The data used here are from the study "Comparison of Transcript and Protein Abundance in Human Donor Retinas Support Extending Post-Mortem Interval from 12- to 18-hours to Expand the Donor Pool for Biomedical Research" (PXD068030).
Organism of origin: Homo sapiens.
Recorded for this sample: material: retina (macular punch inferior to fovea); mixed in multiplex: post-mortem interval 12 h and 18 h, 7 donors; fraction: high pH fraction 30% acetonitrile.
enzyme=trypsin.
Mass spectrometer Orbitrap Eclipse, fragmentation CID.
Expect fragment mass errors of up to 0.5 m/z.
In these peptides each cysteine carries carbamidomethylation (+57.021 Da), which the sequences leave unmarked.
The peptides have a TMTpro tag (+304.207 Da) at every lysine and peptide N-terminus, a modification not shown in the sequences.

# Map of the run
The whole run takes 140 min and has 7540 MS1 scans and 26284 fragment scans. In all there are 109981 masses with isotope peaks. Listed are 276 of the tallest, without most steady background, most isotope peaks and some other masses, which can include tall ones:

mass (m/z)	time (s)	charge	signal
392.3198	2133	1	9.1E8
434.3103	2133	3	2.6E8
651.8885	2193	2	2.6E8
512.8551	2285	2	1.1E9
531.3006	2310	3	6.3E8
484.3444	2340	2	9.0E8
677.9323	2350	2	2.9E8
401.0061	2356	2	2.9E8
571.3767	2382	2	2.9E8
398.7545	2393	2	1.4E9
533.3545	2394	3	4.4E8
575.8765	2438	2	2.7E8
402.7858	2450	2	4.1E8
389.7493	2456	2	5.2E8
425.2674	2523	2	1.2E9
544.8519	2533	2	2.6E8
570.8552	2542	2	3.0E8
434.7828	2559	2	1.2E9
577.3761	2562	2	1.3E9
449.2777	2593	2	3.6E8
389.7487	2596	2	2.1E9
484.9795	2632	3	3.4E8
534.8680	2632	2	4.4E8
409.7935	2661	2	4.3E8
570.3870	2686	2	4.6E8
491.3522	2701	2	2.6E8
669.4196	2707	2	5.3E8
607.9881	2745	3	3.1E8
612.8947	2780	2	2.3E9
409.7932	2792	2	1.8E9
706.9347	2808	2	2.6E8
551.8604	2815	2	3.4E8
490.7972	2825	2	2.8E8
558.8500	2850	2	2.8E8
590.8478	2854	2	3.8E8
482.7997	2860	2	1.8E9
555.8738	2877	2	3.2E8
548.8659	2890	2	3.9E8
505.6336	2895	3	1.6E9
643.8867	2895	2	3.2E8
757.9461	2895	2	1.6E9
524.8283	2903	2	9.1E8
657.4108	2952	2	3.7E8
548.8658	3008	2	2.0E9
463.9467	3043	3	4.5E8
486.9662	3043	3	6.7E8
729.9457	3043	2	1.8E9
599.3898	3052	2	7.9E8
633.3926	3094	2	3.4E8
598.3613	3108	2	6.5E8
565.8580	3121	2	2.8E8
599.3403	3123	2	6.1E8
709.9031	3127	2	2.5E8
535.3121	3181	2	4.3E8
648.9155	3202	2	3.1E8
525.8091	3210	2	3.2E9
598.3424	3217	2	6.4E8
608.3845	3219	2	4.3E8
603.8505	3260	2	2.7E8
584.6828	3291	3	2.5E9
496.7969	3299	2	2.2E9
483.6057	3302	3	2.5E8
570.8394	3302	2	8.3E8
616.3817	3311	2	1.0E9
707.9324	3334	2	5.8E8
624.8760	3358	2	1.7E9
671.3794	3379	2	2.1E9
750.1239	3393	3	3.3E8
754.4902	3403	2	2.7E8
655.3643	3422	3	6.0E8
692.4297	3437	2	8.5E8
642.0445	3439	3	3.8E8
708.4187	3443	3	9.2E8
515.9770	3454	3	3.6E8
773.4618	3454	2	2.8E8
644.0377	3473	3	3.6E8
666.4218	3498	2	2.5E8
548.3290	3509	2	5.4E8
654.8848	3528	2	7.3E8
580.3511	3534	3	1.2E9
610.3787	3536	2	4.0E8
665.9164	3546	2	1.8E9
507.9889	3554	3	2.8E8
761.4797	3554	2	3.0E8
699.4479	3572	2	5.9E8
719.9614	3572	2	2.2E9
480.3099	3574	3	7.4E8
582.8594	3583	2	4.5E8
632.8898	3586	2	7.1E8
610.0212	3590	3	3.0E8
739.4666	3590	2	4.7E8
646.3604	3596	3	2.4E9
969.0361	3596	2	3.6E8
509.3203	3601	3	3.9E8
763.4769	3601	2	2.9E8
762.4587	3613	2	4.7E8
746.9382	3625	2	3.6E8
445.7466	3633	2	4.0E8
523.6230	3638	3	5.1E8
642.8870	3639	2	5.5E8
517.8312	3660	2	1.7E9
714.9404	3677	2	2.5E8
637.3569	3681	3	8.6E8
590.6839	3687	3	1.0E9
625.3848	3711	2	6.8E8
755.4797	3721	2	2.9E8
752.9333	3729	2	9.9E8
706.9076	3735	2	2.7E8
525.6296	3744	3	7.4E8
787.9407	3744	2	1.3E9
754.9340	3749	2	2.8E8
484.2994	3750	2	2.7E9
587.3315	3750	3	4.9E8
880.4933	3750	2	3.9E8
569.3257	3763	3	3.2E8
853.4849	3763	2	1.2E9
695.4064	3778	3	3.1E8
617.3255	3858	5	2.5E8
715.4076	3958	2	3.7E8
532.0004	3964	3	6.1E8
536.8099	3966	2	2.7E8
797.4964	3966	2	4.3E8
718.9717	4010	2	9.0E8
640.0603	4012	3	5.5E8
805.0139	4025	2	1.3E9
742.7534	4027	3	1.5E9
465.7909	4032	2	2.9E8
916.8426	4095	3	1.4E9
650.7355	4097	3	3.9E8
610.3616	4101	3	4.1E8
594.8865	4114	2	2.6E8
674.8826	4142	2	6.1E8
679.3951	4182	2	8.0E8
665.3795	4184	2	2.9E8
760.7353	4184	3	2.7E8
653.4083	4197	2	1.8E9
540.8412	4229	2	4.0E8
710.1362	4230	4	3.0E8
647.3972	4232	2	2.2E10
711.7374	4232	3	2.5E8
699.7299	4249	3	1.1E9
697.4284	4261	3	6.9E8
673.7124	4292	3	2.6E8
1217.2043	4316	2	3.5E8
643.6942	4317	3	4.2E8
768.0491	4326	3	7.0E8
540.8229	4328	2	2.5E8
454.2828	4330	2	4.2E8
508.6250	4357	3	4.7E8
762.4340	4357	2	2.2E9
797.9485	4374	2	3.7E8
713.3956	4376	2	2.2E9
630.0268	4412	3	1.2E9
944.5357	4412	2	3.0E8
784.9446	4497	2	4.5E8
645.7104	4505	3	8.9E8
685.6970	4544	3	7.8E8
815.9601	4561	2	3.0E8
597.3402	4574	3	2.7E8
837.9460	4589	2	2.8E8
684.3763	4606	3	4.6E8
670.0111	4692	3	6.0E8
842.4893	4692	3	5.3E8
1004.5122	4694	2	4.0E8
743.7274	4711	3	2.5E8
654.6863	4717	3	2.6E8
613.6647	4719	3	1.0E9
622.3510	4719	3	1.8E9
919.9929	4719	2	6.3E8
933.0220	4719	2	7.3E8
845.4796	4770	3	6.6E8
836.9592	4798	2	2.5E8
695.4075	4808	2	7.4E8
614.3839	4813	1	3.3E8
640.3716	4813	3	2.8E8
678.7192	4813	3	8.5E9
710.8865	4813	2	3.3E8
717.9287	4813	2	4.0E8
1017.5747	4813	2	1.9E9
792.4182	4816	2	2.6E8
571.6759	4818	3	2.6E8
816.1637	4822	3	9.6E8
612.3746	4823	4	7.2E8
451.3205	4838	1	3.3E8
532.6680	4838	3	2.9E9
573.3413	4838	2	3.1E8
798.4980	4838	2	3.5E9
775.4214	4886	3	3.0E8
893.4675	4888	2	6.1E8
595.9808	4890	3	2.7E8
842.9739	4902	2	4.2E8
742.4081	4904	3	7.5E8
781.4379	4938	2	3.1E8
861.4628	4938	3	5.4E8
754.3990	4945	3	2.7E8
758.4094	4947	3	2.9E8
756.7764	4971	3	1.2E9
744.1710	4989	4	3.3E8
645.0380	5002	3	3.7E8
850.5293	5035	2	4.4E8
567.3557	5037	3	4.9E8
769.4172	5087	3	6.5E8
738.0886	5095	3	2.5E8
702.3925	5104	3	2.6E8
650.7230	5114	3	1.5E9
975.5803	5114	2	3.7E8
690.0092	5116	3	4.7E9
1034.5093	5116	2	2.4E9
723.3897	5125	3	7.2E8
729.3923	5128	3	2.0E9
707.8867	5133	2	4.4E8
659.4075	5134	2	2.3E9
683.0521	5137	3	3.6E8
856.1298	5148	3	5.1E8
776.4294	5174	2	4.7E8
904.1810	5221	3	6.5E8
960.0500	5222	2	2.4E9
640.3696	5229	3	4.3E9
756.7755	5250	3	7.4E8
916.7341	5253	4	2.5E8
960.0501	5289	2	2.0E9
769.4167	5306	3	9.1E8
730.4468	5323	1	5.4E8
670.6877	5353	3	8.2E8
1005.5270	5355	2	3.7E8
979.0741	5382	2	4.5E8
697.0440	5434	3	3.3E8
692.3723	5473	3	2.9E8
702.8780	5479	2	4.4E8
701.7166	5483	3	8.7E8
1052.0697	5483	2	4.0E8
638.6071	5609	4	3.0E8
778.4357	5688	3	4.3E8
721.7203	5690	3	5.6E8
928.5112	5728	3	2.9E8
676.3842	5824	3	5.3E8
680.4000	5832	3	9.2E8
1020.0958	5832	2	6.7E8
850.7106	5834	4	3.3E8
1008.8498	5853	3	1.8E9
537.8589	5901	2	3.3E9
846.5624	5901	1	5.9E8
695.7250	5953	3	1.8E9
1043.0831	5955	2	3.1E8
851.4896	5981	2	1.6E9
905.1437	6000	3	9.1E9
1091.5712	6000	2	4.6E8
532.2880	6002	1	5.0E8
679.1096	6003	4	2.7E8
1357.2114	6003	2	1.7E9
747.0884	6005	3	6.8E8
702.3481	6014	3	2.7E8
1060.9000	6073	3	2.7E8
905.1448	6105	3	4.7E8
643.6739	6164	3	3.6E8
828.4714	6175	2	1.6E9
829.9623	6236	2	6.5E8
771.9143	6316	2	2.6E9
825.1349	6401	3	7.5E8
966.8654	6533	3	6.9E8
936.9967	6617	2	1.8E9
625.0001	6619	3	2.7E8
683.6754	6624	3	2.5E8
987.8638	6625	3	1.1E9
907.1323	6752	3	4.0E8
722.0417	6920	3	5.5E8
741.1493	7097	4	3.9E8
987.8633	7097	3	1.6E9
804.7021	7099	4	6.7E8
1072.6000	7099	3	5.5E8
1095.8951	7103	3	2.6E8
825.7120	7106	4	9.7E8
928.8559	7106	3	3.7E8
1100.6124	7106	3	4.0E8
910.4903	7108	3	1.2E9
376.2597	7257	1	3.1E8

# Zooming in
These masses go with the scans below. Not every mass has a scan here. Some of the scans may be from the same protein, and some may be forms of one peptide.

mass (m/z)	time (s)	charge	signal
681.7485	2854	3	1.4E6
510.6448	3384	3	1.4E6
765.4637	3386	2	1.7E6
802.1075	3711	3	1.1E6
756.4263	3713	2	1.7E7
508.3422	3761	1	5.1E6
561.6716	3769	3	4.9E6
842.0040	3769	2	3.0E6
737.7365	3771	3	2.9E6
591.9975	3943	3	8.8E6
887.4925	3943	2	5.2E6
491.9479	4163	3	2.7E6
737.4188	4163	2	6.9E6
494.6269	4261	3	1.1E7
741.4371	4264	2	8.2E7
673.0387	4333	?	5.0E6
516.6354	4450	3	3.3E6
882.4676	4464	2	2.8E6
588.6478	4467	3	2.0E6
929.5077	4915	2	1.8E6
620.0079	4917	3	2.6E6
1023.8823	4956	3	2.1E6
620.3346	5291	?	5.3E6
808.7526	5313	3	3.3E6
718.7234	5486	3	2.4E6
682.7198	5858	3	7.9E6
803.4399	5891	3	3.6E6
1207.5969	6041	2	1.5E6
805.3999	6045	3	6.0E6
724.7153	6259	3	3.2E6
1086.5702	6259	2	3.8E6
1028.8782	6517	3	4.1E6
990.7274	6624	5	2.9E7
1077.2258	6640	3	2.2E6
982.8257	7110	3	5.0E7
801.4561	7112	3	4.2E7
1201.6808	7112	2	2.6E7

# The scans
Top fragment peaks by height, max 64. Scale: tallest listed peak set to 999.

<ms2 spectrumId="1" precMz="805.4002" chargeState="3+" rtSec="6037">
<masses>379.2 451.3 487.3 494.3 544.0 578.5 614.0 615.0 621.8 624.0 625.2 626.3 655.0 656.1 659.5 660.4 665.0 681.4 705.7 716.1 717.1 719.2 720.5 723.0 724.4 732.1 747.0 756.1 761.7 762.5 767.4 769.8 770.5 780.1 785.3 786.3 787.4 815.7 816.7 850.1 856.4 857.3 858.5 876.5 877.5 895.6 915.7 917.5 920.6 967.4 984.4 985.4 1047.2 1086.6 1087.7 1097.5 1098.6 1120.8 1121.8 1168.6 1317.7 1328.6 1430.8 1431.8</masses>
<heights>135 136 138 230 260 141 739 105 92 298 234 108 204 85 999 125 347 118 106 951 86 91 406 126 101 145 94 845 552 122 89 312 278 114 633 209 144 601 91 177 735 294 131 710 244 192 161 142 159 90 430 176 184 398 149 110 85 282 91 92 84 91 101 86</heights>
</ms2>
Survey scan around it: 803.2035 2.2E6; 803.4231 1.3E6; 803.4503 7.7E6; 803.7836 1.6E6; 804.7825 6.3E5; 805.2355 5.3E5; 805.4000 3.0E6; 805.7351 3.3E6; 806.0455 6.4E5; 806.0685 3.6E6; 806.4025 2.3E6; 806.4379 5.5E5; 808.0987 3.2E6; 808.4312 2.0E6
Likeliest peptide: ITEIDPICALQACMDGFR
Match confidence: 99%
Protein: S-adenosylhomocysteine hydrolase-like protein 1 (AHCYL1, O43865)
Labelled peaks:
y3+ 379.2
y4+ 494.3
y5+ 625.2
y5+ M+1 626.3
b9++ 659.5
y11++ 665.0
b10++ 716.1
y13++ 769.8
b11++ 780.1
y6+ 785.3
y6+ M+1 786.3
b12++ 815.7
y7+ 856.4
y7+ M+1 857.3
b5+ 876.5
b5+ M+1 877.5
b13++ 895.6
y8-NH3+ 967.4
y8+ 984.4
y8+ M+1 985.4
b16++ 1047.2
b7+ 1086.6
b7+ M+1 1087.7
y9+ 1097.5
y9+ M+1 1098.6
b17++ 1120.8
y10+ 1168.6
b9+ 1317.7
y11+ 1328.6
b10+ 1430.8
b10+ M+1 1431.8

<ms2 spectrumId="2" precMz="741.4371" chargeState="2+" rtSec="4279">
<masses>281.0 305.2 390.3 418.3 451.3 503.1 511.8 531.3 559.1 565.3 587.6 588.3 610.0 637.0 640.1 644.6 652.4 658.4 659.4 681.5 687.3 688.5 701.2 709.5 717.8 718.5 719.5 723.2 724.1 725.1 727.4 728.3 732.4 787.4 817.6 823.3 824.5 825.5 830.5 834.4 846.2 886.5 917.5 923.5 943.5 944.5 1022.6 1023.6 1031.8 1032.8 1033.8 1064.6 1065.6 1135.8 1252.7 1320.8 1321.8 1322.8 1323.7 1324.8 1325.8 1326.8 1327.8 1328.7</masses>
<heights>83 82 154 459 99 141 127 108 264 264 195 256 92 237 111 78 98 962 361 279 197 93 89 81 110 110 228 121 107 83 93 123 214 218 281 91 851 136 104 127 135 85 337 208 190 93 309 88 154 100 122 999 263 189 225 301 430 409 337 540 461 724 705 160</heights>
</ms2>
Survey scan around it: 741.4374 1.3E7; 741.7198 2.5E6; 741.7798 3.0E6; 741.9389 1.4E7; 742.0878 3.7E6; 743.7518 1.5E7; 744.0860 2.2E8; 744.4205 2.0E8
Likeliest peptide: LFSGDVVLTAR
Match confidence: 99%
Protein: Carbonyl reductase [NADPH] 1 (CBR1, P16152)
Labelled peaks:
a1+ 390.3
b1+ 418.3
b2+ 565.3
b3+ 652.4
y6+ 658.4
y6+ M+1 659.4
a4+ 681.5
b4+ 709.5
precursor-H2O++ 732.4
b5+ 824.5
b5+ M+1 825.5
y8+ 830.5
y9+ 917.5
b6+ 923.5
b7+ 1022.6
b7+ M+1 1023.6
y10+ 1064.6
y10+ M+1 1065.6
b8+ 1135.8

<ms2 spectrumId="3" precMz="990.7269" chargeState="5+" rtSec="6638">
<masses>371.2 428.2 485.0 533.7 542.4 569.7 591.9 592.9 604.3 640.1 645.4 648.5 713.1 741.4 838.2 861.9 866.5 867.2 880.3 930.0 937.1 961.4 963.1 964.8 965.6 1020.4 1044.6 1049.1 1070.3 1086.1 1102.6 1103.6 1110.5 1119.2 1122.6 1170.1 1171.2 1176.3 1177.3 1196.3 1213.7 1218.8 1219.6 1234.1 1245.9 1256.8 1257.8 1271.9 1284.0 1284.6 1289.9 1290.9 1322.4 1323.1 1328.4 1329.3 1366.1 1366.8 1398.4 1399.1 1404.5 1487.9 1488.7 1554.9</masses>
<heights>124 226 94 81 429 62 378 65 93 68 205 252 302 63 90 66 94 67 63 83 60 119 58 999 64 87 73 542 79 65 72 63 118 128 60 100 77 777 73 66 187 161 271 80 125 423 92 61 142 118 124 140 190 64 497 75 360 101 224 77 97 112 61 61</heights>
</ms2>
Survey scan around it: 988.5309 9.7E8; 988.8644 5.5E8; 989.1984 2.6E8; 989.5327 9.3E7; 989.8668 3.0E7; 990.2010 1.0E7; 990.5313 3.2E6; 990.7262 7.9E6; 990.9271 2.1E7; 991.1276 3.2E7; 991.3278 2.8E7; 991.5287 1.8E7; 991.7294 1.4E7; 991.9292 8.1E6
Likeliest peptide: unassigned

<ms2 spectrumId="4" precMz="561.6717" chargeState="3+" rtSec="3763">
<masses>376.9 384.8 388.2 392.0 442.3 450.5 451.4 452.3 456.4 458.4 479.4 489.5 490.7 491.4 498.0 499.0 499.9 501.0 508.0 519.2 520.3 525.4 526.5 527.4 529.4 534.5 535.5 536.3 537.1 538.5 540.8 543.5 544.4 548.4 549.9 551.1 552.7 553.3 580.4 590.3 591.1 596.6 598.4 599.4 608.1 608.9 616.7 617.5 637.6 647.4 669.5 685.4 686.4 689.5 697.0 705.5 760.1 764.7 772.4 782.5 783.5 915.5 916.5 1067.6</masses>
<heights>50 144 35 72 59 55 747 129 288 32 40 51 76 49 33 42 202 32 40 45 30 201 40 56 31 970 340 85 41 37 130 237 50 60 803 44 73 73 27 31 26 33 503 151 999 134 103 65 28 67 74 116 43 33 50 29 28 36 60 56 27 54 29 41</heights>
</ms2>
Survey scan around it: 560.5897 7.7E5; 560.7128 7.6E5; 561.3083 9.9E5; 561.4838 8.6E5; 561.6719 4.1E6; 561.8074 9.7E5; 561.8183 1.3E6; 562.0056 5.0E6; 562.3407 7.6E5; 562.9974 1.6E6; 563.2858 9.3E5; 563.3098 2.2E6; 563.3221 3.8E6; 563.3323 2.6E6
Likeliest peptide: PAPVLESSFK
Match confidence: 99%
Protein: AP-3 complex subunit beta-2 (AP3B2, Q13367)
Labelled peaks:
y1+ 451.4
y1+ M+1 452.3
b6++ 456.4
b7++ 499.9
y6++ 508.0
b8-H2O++ 534.5
b8++ 543.5
y2+ 598.4
y2+ M+1 599.4
b9-H2O++ 608.1
b9++ 616.7
b4+ 669.5
y3+ 685.4
y3+ M+1 686.4
y4+ 772.4
b5+ 782.5
b5+ M+1 783.5

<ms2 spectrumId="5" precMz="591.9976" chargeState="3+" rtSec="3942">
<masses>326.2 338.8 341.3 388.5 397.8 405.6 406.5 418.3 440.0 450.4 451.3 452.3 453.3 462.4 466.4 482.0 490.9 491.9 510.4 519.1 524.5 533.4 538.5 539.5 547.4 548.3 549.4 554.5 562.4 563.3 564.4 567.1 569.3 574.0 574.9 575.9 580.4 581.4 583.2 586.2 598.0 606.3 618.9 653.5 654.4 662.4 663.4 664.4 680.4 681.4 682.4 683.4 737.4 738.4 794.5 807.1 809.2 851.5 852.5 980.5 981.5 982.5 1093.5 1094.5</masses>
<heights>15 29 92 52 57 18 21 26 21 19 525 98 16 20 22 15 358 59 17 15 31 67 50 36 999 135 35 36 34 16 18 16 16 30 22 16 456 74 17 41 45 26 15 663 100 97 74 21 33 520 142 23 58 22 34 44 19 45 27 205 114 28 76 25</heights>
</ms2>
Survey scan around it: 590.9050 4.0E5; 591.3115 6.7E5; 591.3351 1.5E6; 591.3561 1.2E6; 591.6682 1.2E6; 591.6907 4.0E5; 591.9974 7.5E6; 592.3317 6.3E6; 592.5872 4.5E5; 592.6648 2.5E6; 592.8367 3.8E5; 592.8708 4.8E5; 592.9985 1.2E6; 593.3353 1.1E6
Likeliest peptide: LMGMNEITEK
Match confidence: 99%
Protein: AP-3 complex subunit beta-2 (AP3B2, Q13367)
Labelled peaks:
y3++ 341.3
y4++ 397.8
b1+ 418.3
y1+ 451.3
y1+ M+1 452.3
y5++ 462.4
b6++ 490.9
b7++ 547.4
y2-H2O+ 562.4
y2-H2O+ M+1 563.3
y2+ 580.4
y2+ M+1 581.4
b8++ 598.0
b3+ 606.3
b9-H2O++ 653.5
b9++ 662.4
y3+ 681.4
y3+ M+1 682.4
b4+ 737.4
b4+ M+1 738.4
y4+ 794.5
b5+ 851.5
b5+ M+1 852.5
b6+ 980.5
b6+ M+1 981.5
b7+ 1093.5
b7+ M+1 1094.5

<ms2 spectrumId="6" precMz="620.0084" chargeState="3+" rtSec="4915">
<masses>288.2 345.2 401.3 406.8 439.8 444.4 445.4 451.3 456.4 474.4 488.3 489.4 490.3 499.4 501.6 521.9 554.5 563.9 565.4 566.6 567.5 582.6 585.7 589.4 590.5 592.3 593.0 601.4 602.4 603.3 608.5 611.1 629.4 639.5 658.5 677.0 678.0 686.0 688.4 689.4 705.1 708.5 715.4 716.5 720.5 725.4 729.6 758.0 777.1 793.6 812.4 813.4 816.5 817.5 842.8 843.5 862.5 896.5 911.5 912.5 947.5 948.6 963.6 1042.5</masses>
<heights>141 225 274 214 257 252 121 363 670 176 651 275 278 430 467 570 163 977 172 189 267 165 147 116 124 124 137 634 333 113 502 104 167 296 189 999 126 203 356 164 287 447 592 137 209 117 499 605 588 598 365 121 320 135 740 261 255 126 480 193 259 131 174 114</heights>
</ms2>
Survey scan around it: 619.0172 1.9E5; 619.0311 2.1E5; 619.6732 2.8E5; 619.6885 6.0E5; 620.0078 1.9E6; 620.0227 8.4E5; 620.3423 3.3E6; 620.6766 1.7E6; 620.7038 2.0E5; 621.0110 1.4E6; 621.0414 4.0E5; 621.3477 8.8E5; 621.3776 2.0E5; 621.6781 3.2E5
Likeliest peptide: YSQEVMQSLSILR
Match confidence: 99%
Protein: OTU domain-containing protein 7B (OTUD7B, Q6GQQ9)
Labelled peaks:
y2+ 288.2
y3+ 401.3
y8++ 474.4
y4+ 488.3
y4+ M+1 489.4
b6++ 521.9
b7++ 585.7
y5+ 601.4
y5+ M+1 602.4
b8++ 629.4
b9-H2O++ 677.0
b9++ 686.0
y6+ 688.4
y6+ M+1 689.4
b10-H2O++ 720.5
b10++ 729.6
b11-H2O++ 777.1
b4+ 812.4
b4+ M+1 813.4
y7+ 816.5
y7+ M+1 817.5
b12++ 842.8
b5+ 911.5
b5+ M+1 912.5
y8+ 947.5
y8+ M+1 948.6
b6+ 1042.5

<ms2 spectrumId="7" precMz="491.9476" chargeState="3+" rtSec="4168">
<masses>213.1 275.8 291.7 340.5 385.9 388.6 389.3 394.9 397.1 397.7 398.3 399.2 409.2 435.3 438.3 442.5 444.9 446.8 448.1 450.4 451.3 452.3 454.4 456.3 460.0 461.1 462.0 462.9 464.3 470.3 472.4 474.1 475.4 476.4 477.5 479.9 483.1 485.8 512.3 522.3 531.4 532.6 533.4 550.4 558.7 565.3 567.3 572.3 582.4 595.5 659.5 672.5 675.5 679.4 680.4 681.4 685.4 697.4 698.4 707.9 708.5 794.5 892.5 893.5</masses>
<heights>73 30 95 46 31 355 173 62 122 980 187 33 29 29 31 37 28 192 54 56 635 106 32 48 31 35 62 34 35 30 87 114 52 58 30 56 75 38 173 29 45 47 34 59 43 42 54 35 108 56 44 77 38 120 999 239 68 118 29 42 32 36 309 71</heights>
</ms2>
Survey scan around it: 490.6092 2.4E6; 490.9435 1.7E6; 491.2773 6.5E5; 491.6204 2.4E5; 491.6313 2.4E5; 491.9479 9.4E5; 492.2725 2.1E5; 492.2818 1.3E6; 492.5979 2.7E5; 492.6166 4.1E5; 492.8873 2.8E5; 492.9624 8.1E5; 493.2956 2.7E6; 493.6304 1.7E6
Likeliest peptide: FDLPDMK
Match confidence: 99%
Protein: Interferon-induced, double-stranded RNA-activated protein kinase (EIF2AK2, P19525)
Labelled peaks:
y2++ 291.7
y4++ 397.7
b5++ 446.8
y1+ 451.3
y5++ 454.4
y2-NH3+ 565.3
b2+ 567.3
y2+ 582.4
y3-H2O+ 679.4
b3+ 680.4
b3+ M+1 681.4
y3+ 697.4
y3+ M+1 698.4
y4+ 794.5
b5+ 892.5
b5+ M+1 893.5

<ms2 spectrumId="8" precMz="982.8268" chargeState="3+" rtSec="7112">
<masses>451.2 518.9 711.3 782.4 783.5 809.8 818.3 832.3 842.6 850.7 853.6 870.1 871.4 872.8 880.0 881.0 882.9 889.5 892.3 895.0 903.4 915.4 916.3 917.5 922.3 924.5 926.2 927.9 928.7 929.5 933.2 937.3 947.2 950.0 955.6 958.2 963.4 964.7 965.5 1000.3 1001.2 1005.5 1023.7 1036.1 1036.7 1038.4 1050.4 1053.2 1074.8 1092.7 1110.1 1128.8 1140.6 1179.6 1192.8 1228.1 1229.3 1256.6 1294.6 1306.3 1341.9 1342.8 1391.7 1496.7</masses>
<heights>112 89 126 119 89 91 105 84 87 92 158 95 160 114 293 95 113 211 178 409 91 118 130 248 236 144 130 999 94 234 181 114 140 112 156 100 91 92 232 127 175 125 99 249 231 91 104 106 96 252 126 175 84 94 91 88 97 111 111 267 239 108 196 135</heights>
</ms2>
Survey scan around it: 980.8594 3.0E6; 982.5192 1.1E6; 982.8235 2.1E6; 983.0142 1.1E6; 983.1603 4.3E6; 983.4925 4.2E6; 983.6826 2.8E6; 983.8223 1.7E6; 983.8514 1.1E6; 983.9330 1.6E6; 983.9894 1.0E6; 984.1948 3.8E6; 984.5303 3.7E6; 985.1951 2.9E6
Likeliest peptide: WSACNIYSTQNEVAAALAEAGVAVF
Match confidence: 60%
Protein: S-adenosylhomocysteine hydrolase-like protein 1 (AHCYL1, O43865), if the peptide is right
Labelled peaks:
b12++ 880.0
b24+++ 927.9
b13++ 929.5
y10+ 947.2
b14++ 964.7
b15++ or y11-H2O+ 1000.3
b16++ or b6+ 1036.1
b17++ 1092.7
b20++ 1228.1
b21++ 1256.6

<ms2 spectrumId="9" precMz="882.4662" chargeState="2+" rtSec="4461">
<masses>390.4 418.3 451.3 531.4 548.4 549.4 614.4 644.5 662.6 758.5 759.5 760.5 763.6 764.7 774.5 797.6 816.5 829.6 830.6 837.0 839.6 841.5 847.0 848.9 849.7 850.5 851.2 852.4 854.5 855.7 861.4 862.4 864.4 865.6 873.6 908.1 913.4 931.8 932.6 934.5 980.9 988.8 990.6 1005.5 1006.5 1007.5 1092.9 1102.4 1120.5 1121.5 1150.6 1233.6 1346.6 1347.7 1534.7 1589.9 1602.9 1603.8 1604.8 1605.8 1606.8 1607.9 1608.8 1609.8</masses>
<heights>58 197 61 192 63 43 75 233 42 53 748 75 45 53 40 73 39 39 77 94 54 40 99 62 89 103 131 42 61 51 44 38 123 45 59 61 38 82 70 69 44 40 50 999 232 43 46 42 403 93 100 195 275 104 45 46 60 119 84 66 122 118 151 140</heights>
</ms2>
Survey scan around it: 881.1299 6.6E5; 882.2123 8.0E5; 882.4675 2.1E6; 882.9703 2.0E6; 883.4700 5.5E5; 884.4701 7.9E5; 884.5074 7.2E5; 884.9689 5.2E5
Likeliest peptide: ILLN[Deamidated]ACCPGWVR
Match confidence: 99%
Protein: Carbonyl reductase [NADPH] 1 (CBR1, P16152)
Labelled peaks:
a1+ 390.4
b1+ 418.3
b2+ 531.4
y5+ 614.4
b3+ 644.5
b4+ 759.5
b4+ M+1 760.5
b5+ 830.6
precursor-H2O++ 873.6
y7+ 934.5
b6+ 990.6
y8+ 1005.5
y8+ M+1 1006.5
y9-H2O+ 1102.4
y9+ 1120.5
y9+ M+1 1121.5
b7+ 1150.6
y10+ 1233.6
y11+ 1346.6
y11+ M+1 1347.7
b11+ 1589.9

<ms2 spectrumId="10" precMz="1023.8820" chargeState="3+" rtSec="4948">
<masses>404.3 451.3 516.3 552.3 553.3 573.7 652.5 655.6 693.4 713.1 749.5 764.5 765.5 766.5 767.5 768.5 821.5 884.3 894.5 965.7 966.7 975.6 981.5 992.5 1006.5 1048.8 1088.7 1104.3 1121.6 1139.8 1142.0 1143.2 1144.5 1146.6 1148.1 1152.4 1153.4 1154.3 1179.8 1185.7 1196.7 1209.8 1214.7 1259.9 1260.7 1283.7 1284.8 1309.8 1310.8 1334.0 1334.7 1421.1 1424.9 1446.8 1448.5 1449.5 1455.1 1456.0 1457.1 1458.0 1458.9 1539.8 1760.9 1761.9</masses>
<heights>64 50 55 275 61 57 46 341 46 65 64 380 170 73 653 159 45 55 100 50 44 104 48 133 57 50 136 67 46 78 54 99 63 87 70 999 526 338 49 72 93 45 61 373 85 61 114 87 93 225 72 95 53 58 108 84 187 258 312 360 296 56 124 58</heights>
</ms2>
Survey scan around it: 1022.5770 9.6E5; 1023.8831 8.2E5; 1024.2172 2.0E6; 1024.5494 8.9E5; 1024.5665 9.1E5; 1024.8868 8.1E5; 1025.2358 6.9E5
Likeliest peptide: VTFDPTSSYTLEDLKPDTLYR
Match confidence: 99%
Protein: Receptor-type tyrosine-protein phosphatase F (PTPRF, P10586)
Labelled peaks:
b1+ 404.3
y3+ 451.3
y4+ 552.3
y4+ M+1 553.3
b3+ 652.5
y8++ 655.6
b10-H2O++ 693.4
y9++ 713.1
b4-H2O+ 749.5
y6+ 764.5
y6+ M+1 765.5
b4+ 767.5
b4+ M+1 768.5
b6+ 965.7
b8-H2O+ 1121.6
b8+ 1139.8
y17-H2O++ 1143.2
y17++ 1152.4
y7-NH3+ 1179.8
y7+ 1196.7
y18++ 1209.8
b17++ 1259.9
b9-H2O+ 1284.8
y8+ 1309.8
y20++ 1334.0
y9+ 1424.9
b20++ 1448.5
b13+ 1760.9
b13+ M+1 1761.9

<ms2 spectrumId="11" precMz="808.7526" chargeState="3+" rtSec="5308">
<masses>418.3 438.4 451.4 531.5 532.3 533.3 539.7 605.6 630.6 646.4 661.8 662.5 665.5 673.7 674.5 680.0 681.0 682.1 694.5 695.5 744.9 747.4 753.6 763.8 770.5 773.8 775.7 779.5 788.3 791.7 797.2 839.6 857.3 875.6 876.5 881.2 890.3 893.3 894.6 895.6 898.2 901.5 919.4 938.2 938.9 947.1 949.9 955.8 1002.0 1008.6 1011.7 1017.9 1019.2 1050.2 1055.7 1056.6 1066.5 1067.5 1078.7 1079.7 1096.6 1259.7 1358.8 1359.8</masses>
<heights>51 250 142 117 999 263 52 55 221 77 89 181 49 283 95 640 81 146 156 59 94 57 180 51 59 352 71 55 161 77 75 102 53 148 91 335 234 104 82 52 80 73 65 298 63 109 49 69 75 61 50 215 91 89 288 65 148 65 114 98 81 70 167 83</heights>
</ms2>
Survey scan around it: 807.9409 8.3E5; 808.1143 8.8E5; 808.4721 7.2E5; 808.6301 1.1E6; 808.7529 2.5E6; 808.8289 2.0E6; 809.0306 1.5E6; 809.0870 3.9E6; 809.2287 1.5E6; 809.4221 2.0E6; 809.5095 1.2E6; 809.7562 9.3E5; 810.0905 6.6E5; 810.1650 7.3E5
Likeliest peptide: LIYISSDYVFDGTNPPYR
Match confidence: 99%
Protein: Methionine adenosyltransferase 2 subunit beta (MAT2B, Q9NZL9)
Labelled peaks:
b1+ 418.3
b2+ 531.5
y4+ 532.3
y4+ M+1 533.3
b8++ 630.6
y5+ 646.4
b9++ 680.0
b3+ 694.5
b3+ M+1 695.5
y6+ 747.4
b10++ 753.6
b12++ 839.6
b13-H2O++ 881.2
b13++ 890.3
y8-H2O+ 901.5
y8+ 919.4
b14-H2O++ 938.2
b14++ 947.1
y9+ 1066.5
y9+ M+1 1067.5
b7-H2O+ 1078.7
b7-H2O+ M+1 1079.7
b7+ 1096.6
b8+ 1259.7
b9+ 1358.8
b9+ M+1 1359.8

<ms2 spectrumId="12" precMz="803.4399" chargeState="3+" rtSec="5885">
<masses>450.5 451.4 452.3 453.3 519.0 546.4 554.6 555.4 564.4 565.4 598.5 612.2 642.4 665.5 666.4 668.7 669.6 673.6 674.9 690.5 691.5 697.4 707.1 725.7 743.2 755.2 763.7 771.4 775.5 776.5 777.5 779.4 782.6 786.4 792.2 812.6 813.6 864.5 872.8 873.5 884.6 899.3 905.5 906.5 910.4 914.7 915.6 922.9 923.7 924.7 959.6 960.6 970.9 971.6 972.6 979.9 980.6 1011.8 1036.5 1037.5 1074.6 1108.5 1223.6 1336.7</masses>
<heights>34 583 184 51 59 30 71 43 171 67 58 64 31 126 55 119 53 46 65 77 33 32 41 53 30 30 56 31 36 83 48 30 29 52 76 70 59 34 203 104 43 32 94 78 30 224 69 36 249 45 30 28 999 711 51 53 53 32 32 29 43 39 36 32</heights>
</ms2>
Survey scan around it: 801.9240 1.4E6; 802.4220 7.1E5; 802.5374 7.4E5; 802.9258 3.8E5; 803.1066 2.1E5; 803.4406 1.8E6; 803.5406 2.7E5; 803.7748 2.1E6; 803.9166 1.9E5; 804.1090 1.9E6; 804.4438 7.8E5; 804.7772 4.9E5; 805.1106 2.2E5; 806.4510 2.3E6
Likeliest peptide: QTELEMADLNFFTLK
Match confidence: 99%
Protein: Adenylate cyclase type 1 (ADCY1, Q08828)
Labelled peaks:
y1+ 451.4
y1+ M+1 452.3
y2+ 564.4
y2+ M+1 565.4
y3+ 665.5
y3+ M+1 666.4
b9++ 668.7
b4+ 776.5
b4+ M+1 777.5
y4+ 812.6
b12++ 872.8
y12++ 873.5
b5+ 905.5
y5+ 959.6
b14-H2O++ 970.9
b6+ 1036.5

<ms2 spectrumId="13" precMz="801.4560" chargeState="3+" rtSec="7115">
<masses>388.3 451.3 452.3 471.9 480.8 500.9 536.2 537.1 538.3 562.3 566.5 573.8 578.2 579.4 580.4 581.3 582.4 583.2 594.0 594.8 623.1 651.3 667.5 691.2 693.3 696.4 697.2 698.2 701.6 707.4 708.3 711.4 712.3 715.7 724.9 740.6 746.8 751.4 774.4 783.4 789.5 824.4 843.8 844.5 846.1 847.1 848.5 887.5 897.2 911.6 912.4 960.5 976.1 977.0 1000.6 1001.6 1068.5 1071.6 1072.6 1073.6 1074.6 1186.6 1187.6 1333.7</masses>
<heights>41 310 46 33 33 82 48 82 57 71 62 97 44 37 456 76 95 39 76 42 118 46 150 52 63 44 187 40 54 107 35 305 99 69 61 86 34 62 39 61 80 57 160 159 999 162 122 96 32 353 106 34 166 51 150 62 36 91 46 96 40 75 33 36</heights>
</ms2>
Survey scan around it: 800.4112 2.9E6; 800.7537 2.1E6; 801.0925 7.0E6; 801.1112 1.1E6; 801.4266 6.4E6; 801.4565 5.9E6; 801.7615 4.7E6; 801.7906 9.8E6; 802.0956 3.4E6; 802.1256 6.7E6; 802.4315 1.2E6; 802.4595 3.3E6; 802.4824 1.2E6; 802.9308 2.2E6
Likeliest peptide: LLNEIIADFDELMEK isolated at M+1
Match confidence: 90%
Protein: Adenylate cyclase type 1 (ADCY1, Q08828)
Labelled peaks:
y1+ 451.3
y1+ M+1 452.3
b6++ 500.9
y2-H2O+ 562.3
y2+ 580.4
y2+ M+1 581.3
b8++ 594.0
b9++ 667.5
y3+ 711.4
y3+ M+1 712.3
b10++ 724.9
b4+ 774.4
b11++ 789.5
y4+ 824.4
b12++ 846.1
b5+ 887.5
b13++ 911.6
b14++ 976.1
b6+ 1000.6
b6+ M+1 1001.6
y6+ 1068.5
b7+ 1071.6
b7+ M+1 1072.6
b8+ 1186.6
b8+ M+1 1187.6
b9+ 1333.7

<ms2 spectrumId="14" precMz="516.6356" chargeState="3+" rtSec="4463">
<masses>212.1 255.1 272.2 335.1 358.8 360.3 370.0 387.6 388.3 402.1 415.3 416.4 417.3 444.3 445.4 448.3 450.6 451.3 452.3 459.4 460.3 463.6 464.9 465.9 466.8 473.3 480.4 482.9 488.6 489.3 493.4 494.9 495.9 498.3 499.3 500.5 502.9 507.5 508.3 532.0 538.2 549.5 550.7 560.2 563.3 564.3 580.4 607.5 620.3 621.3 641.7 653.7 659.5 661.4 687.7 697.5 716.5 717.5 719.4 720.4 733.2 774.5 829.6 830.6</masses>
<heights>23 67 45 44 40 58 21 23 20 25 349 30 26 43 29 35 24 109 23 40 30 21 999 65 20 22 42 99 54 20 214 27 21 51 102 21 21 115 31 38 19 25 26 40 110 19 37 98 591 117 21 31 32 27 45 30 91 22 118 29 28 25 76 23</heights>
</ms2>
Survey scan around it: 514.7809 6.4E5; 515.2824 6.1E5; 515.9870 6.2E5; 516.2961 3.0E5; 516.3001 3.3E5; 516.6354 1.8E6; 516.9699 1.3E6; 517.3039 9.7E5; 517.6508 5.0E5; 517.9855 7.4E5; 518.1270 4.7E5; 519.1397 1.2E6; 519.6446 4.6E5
Likeliest peptide: LAAVGLVGDLCR
Match confidence: 99%
Protein: Importin subunit beta-1 (KPNB1, Q14974)
Labelled peaks:
y2+ 335.1
y6++ 360.3
b6++ 415.3
y3+ 448.3
b7++ 464.9
b8++ 493.4
y4+ 563.3
y4+ M+1 564.3
b10++ 607.5
y5+ 620.3
y5+ M+1 621.3
b4+ 659.5
b5+ 716.5
b5+ M+1 717.5
y6+ 719.4
y6+ M+1 720.4
b6+ 829.6
b6+ M+1 830.6

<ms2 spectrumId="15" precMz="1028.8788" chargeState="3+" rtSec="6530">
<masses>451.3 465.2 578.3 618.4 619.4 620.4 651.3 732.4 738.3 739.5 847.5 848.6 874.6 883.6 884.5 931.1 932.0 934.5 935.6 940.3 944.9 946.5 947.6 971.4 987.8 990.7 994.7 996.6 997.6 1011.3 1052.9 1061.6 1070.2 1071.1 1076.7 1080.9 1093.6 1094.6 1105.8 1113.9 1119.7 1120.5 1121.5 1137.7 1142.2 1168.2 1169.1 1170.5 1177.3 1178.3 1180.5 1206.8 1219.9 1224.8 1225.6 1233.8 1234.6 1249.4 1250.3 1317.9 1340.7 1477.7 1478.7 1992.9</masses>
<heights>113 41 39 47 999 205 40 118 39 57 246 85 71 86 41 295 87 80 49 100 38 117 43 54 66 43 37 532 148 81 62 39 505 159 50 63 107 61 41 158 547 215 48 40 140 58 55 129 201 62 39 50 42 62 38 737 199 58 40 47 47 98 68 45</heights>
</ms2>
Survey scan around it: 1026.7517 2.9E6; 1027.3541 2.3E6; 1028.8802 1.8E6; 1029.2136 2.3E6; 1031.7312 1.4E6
Likeliest peptide: CGESPVWEEVSNSLLFVDIPAK
Match confidence: 99%
Protein: Regucalcin (RGN, Q15493)
Labelled peaks:
y1+ 451.3
b1+ 465.2
y3+ 619.4
y3+ M+1 620.4
b3+ 651.3
y4+ 732.4
b4+ 738.3
y5+ 847.5
y5+ M+1 848.6
b13-H2O++ 874.6
b13++ 883.6
b14-H2O++ 931.1
b6+ 934.5
b6+ M+1 935.6
b14++ 940.3
y6+ 946.5
y6+ M+1 947.6
b15++ 996.6
b16++ 1070.2
y7+ 1093.6
y7+ M+1 1094.6
b17++ 1119.7
b18-H2O++ 1168.2
b18++ 1177.3
y8+ 1206.8
b19++ 1233.8
b8+ 1249.4
b8+ M+1 1250.3
b21++ 1317.9
b10+ 1477.7
b10+ M+1 1478.7

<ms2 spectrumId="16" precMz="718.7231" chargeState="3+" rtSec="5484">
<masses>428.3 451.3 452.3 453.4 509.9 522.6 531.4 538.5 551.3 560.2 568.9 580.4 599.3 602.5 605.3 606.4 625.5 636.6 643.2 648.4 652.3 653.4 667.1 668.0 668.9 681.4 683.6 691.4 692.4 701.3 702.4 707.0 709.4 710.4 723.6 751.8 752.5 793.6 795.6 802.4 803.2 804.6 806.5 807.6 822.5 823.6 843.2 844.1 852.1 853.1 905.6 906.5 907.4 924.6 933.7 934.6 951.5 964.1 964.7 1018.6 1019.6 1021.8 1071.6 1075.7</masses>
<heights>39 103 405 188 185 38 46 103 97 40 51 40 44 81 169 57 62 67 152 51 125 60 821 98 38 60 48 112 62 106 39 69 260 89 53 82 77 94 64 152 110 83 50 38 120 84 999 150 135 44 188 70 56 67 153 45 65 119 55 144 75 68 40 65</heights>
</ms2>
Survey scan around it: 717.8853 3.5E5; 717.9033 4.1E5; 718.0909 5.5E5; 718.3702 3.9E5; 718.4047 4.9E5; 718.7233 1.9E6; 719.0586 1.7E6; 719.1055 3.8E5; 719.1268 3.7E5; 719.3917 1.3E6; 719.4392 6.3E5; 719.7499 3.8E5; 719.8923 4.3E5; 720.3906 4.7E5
Likeliest peptide: LLDCVLGQEIGTVYNR
Match confidence: 99%
Protein: Metal transporter CNNM2 (CNNM2, Q9H8M5)
Labelled peaks:
y3+ 452.3
b2+ 531.4
y4+ 551.3
y10++ 568.9
b8++ 602.5
y11++ 625.5
y5+ 652.3
y5+ M+1 653.4
b9++ 667.1
y6-H2O+ 691.4
y6+ 709.4
y6+ M+1 710.4
b12-H2O++ 793.6
b12++ 802.4
b4+ 806.5
y7+ 822.5
b13-H2O++ 843.2
b13++ 852.1
b5+ 905.6
b5+ M+1 906.5
b14++ 933.7
y8+ 951.5
b6+ 1018.6
b6+ M+1 1019.6
b7+ 1075.7

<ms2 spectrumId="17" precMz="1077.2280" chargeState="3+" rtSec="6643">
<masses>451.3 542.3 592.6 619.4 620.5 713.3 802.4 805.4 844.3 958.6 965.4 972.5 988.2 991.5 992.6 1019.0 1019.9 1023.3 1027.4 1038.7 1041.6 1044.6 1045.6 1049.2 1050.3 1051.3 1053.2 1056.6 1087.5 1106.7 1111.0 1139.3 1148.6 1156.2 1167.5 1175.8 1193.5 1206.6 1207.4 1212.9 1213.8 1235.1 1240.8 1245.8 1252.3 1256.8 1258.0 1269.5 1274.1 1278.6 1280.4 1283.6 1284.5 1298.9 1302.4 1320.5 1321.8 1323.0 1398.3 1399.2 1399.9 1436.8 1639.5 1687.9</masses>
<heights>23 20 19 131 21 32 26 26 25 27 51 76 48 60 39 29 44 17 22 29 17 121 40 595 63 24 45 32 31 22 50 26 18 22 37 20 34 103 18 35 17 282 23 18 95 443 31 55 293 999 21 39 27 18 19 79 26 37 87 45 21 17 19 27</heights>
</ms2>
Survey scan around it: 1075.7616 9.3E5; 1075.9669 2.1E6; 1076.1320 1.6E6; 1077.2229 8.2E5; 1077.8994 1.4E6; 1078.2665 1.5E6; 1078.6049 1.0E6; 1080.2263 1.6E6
Likeliest peptide: EPASIAVDPLSGFVYWSDWGEPAK
Match confidence: 90%
Protein: Very low-density lipoprotein receptor (VLDLR, P98155)
Labelled peaks:
y1+ 451.3
y3+ 619.4
y3+ M+1 620.5
b5+ 802.4
y5+ 805.4
b7+ 972.5
y6+ 991.5
y6+ M+1 992.6
b16++ 1019.0
b8+ 1087.5
y7+ 1106.7
y8+ 1193.5
y19-NH3++ 1206.6
y23++ 1398.3
b14+ 1687.9

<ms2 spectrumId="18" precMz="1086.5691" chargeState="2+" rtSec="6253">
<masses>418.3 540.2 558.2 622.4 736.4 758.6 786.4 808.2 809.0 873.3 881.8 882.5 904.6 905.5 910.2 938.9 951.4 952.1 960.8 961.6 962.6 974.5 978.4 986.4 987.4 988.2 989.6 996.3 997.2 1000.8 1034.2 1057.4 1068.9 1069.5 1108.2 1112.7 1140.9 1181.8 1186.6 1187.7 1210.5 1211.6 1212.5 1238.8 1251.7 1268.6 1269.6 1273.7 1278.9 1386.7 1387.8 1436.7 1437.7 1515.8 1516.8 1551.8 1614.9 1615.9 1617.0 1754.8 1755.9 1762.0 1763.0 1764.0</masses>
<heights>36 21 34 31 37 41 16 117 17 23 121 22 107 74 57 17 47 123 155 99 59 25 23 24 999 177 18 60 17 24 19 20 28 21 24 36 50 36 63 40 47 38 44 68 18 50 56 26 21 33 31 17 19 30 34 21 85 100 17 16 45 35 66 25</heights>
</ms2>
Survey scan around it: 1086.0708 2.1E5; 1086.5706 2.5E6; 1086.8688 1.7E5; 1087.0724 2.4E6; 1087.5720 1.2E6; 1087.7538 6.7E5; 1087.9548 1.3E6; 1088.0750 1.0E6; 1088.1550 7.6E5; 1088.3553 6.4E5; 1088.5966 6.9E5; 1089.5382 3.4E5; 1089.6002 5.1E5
Likeliest peptide: LGFGGPAGPGASLEVFGTAY
Match confidence: 99%
Protein: Glycerol-3-phosphate phosphatase (PGP, A6NDG6)
Labelled peaks:
b1+ 418.3
y5-H2O+ 540.2
y5+ 558.2
b3+ 622.4
b5+ 736.4
y7+ 786.4
b7+ 904.6
b7+ M+1 905.5
b8+ 961.6
b8+ M+1 962.6
y9+ 986.4
y10+ 1057.4
b11+ 1186.6
b11+ M+1 1187.7
y13+ 1268.6
b12+ 1273.7
b13+ 1386.7
b13+ M+1 1387.8
y15+ 1436.7
y15+ M+1 1437.7
b14+ 1515.8
b14+ M+1 1516.8
b15+ 1614.9
b15+ M+1 1615.9
y19+ 1754.8
b16+ 1762.0

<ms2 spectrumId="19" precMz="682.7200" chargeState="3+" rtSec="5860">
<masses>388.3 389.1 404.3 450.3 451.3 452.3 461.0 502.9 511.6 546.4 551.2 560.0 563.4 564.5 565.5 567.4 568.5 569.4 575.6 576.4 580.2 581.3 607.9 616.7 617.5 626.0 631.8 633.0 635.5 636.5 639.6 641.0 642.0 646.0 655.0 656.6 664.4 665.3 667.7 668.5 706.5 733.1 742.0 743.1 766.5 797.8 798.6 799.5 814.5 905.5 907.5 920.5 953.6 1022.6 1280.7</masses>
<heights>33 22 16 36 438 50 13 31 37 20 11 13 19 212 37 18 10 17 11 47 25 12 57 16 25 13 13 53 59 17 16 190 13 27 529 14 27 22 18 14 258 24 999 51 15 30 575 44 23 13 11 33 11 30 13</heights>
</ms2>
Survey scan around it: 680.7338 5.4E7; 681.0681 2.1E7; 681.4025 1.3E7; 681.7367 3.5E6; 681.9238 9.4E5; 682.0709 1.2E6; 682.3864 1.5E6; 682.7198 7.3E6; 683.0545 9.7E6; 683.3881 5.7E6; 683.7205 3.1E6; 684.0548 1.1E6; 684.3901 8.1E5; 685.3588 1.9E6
Likeliest peptide: FLQDTIEEMALK
Match confidence: 99%
Protein: Mitochondrial proton/calcium exchanger protein (LETM1, O95202)
Labelled peaks:
y1+ 451.3
b1+ 452.3
b6-H2O++ 502.9
y2-H2O+ 546.4
y2+ 564.5
b7++ 576.4
y3-H2O+ 617.5
y3+ 635.5
y3+ M+1 636.5
b8++ 641.0
b9++ 706.5
b11++ 798.6
b6+ 1022.6
b8+ 1280.7

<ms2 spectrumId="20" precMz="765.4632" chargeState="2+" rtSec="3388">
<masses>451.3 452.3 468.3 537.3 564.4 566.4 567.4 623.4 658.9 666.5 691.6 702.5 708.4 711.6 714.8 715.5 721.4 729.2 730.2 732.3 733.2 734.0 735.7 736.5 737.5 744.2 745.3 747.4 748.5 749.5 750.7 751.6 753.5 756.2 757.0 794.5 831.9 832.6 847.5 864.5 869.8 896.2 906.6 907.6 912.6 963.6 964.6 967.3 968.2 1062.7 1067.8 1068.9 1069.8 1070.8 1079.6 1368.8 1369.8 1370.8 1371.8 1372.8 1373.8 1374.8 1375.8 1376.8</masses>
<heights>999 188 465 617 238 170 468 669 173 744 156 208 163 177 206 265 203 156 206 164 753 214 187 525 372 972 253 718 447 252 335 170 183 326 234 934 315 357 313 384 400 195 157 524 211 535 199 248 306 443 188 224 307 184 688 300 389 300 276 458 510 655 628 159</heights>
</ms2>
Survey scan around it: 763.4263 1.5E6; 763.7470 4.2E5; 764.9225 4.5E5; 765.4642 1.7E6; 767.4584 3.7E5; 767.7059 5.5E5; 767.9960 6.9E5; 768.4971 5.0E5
Likeliest peptide: YVVQIGDK
Match confidence: 99%
Protein: Cytoplasmic dynein 2 heavy chain 1 (DYNC2H1, Q8NCM8)
Labelled peaks:
y1+ 451.3
y1+ M+1 452.3
b1+ 468.3
y2+ 566.4
b2+ 567.4
y3+ 623.4
b3+ 666.5
y4+ 736.5
precursor-H2O++ 756.2
b4+ 794.5
y5+ 864.5
b5+ 907.6
y6+ 963.6
y7+ 1062.7
b7+ 1079.6

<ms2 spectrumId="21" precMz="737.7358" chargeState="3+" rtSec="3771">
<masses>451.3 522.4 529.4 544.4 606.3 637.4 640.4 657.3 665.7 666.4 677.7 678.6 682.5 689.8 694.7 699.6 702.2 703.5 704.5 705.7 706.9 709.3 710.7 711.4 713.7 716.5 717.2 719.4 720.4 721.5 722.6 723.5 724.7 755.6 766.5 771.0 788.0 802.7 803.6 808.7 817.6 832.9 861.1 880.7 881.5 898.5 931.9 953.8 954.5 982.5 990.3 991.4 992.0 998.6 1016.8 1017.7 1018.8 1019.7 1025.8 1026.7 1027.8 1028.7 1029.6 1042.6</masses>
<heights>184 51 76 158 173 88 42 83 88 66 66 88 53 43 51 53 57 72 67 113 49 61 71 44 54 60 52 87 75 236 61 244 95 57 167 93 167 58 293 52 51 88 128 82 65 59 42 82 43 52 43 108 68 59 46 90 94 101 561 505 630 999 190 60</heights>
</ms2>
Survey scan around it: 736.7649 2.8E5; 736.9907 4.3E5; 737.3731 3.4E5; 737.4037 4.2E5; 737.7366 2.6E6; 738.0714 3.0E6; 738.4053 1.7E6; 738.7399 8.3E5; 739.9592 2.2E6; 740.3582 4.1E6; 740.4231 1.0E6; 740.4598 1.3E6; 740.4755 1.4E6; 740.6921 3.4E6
Likeliest peptide: WDYEKN[Deamidated]EWK
Match confidence: 99%
Protein: Cytochrome c oxidase subunit 4 isoform 1, mitochondrial (COX4I1, P13073)
Labelled peaks:
y1+ 451.3
b2+ 606.3
y2+ 637.4
b6++ 723.5
y3+ 766.5
b7++ 788.0
y7++ 803.6
y8++ 861.1
b4+ 898.5

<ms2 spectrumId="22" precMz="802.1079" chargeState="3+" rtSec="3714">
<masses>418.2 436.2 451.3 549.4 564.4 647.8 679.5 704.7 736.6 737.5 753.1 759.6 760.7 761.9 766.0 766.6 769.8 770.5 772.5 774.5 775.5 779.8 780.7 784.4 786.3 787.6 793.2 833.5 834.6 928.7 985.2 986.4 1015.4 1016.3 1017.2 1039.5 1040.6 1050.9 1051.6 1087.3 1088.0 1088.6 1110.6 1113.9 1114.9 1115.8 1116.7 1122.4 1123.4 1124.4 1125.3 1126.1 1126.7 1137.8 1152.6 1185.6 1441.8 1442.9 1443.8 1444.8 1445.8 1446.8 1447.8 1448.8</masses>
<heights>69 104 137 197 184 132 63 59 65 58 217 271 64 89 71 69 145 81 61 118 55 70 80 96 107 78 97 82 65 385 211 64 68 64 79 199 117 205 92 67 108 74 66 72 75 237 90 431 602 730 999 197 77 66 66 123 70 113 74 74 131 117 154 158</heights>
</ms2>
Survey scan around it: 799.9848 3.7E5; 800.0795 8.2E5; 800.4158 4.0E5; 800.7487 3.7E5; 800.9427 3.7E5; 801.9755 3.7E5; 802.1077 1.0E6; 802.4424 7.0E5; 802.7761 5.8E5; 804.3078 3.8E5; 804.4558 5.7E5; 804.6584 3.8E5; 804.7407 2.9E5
Likeliest peptide: MLPSTFETQSLKEER
Match confidence: 70%
Protein: Mitochondrial proton/calcium exchanger protein (LETM1, O95202), if the peptide is right
Labelled peaks:
b1+ 436.2
b2+ 549.4
y8++ 647.8
b11++ 770.5
y10++ 786.3
y13++ 928.7
y14++ 985.2
b13++ 1050.9
b7+ 1110.6
b14++ 1115.8

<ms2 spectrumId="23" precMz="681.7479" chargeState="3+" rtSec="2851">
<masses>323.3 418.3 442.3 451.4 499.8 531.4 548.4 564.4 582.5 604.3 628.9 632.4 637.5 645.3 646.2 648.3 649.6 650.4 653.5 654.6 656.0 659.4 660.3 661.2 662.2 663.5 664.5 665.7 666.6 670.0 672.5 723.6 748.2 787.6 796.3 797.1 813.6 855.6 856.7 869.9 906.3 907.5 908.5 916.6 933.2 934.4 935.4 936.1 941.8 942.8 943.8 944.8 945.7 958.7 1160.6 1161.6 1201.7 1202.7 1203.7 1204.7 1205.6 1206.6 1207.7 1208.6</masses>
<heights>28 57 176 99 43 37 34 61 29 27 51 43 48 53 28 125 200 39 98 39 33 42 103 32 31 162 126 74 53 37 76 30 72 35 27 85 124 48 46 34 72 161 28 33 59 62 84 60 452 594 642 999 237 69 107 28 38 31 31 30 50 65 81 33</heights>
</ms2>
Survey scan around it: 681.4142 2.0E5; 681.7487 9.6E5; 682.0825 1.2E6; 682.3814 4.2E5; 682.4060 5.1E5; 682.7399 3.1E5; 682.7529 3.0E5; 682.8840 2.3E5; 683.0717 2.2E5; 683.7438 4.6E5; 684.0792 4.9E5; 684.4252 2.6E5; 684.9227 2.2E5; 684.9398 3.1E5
Likeliest peptide: LLQQEEDKK
Match confidence: 90%
Protein: Cytoplasmic dynein 2 heavy chain 1 (DYNC2H1, Q8NCM8)
Labelled peaks:
b1+ 418.3
y2++ 442.3
y1+ 451.4
b2+ 531.4
y4++ 564.4
y5++ 628.9
b3+ 659.4
b4+ 787.6
b8++ 797.1
y8++ 813.6
b5+ 916.6
b7+ 1160.6
b7+ M+1 1161.6

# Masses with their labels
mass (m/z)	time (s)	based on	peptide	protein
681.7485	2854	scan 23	LLQQEEDKK	DYNC2H1
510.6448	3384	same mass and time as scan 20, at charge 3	YVVQIGDK	DYNC2H1
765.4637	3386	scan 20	YVVQIGDK	DYNC2H1
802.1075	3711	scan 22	MLPSTFETQSLKEER (uncertain)	LETM1, if the peptide is right
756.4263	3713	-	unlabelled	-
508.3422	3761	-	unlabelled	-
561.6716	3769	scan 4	PAPVLESSFK	AP3B2
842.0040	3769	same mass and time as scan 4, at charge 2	PAPVLESSFK	AP3B2
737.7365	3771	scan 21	WDYEKN[Deamidated]EWK	COX4I1
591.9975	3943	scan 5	LMGMNEITEK	AP3B2
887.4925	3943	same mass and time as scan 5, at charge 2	LMGMNEITEK	AP3B2
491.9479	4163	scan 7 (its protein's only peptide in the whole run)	FDLPDMK	EIF2AK2 (rests on one peptide)
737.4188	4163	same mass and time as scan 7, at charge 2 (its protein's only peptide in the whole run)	FDLPDMK	EIF2AK2 (rests on one peptide)
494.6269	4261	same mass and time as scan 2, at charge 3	LFSGDVVLTAR	CBR1
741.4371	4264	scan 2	LFSGDVVLTAR	CBR1
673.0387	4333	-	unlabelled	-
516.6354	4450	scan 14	LAAVGLVGDLCR	KPNB1
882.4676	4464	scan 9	ILLN[Deamidated]ACCPGWVR	CBR1
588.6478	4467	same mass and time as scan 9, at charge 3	ILLN[Deamidated]ACCPGWVR	CBR1
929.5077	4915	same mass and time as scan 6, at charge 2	YSQEVMQSLSILR	OTUD7B
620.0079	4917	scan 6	YSQEVMQSLSILR	OTUD7B
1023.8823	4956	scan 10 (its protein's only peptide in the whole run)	VTFDPTSSYTLEDLKPDTLYR	PTPRF (rests on one peptide)
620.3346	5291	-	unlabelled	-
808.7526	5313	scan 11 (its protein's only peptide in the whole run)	LIYISSDYVFDGTNPPYR	MAT2B (rests on one peptide)
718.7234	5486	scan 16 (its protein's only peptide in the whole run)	LLDCVLGQEIGTVYNR	CNNM2 (rests on one peptide)
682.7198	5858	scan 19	FLQDTIEEMALK	LETM1
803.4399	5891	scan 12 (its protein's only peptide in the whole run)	QTELEMADLNFFTLK	ADCY1 (rests on one peptide)
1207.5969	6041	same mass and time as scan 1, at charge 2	ITEIDPICALQACMDGFR	AHCYL1
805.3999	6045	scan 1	ITEIDPICALQACMDGFR	AHCYL1
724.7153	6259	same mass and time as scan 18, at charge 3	LGFGGPAGPGASLEVFGTAY	PGP
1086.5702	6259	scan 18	LGFGGPAGPGASLEVFGTAY	PGP
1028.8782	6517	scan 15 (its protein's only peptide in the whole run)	CGESPVWEEVSNSLLFVDIPAK	RGN (rests on one peptide)
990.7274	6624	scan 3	unlabelled	-
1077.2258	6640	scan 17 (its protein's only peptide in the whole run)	EPASIAVDPLSGFVYWSDWGEPAK	VLDLR (rests on one peptide)
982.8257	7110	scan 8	WSACNIYSTQNEVAAALAEAGVAVF (uncertain)	AHCYL1, if the peptide is right
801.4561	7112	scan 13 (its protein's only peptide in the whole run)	LLNEIIADFDELMEK isolated at M+1	ADCY1 (rests on one peptide)
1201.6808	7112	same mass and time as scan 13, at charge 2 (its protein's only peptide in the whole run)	LLNEIIADFDELMEK isolated at M+1	ADCY1 (rests on one peptide)

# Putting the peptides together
- Scans 2 and 9: 2 peptides of Carbonyl reductase [NADPH] 1 (CBR1, P16152). These scans cover residues 28-38 and 221-232 of its 277 residues.
- Scans 4 and 5: 2 peptides of AP-3 complex subunit beta-2 (AP3B2, Q13367). These scans cover residues 608-617 and 989-998 of its 1082 residues.
- Scans 12 and 13: 2 peptides of Adenylate cyclase type 1 (ADCY1, Q08828). These scans cover residues 577-591 and 896-910 of its 1119 residues.
- Scans 20 and 23: 2 peptides of Cytoplasmic dynein 2 heavy chain 1 (DYNC2H1, Q8NCM8). These scans cover residues 3351-3358 and 3422-3430 of its 4307 residues.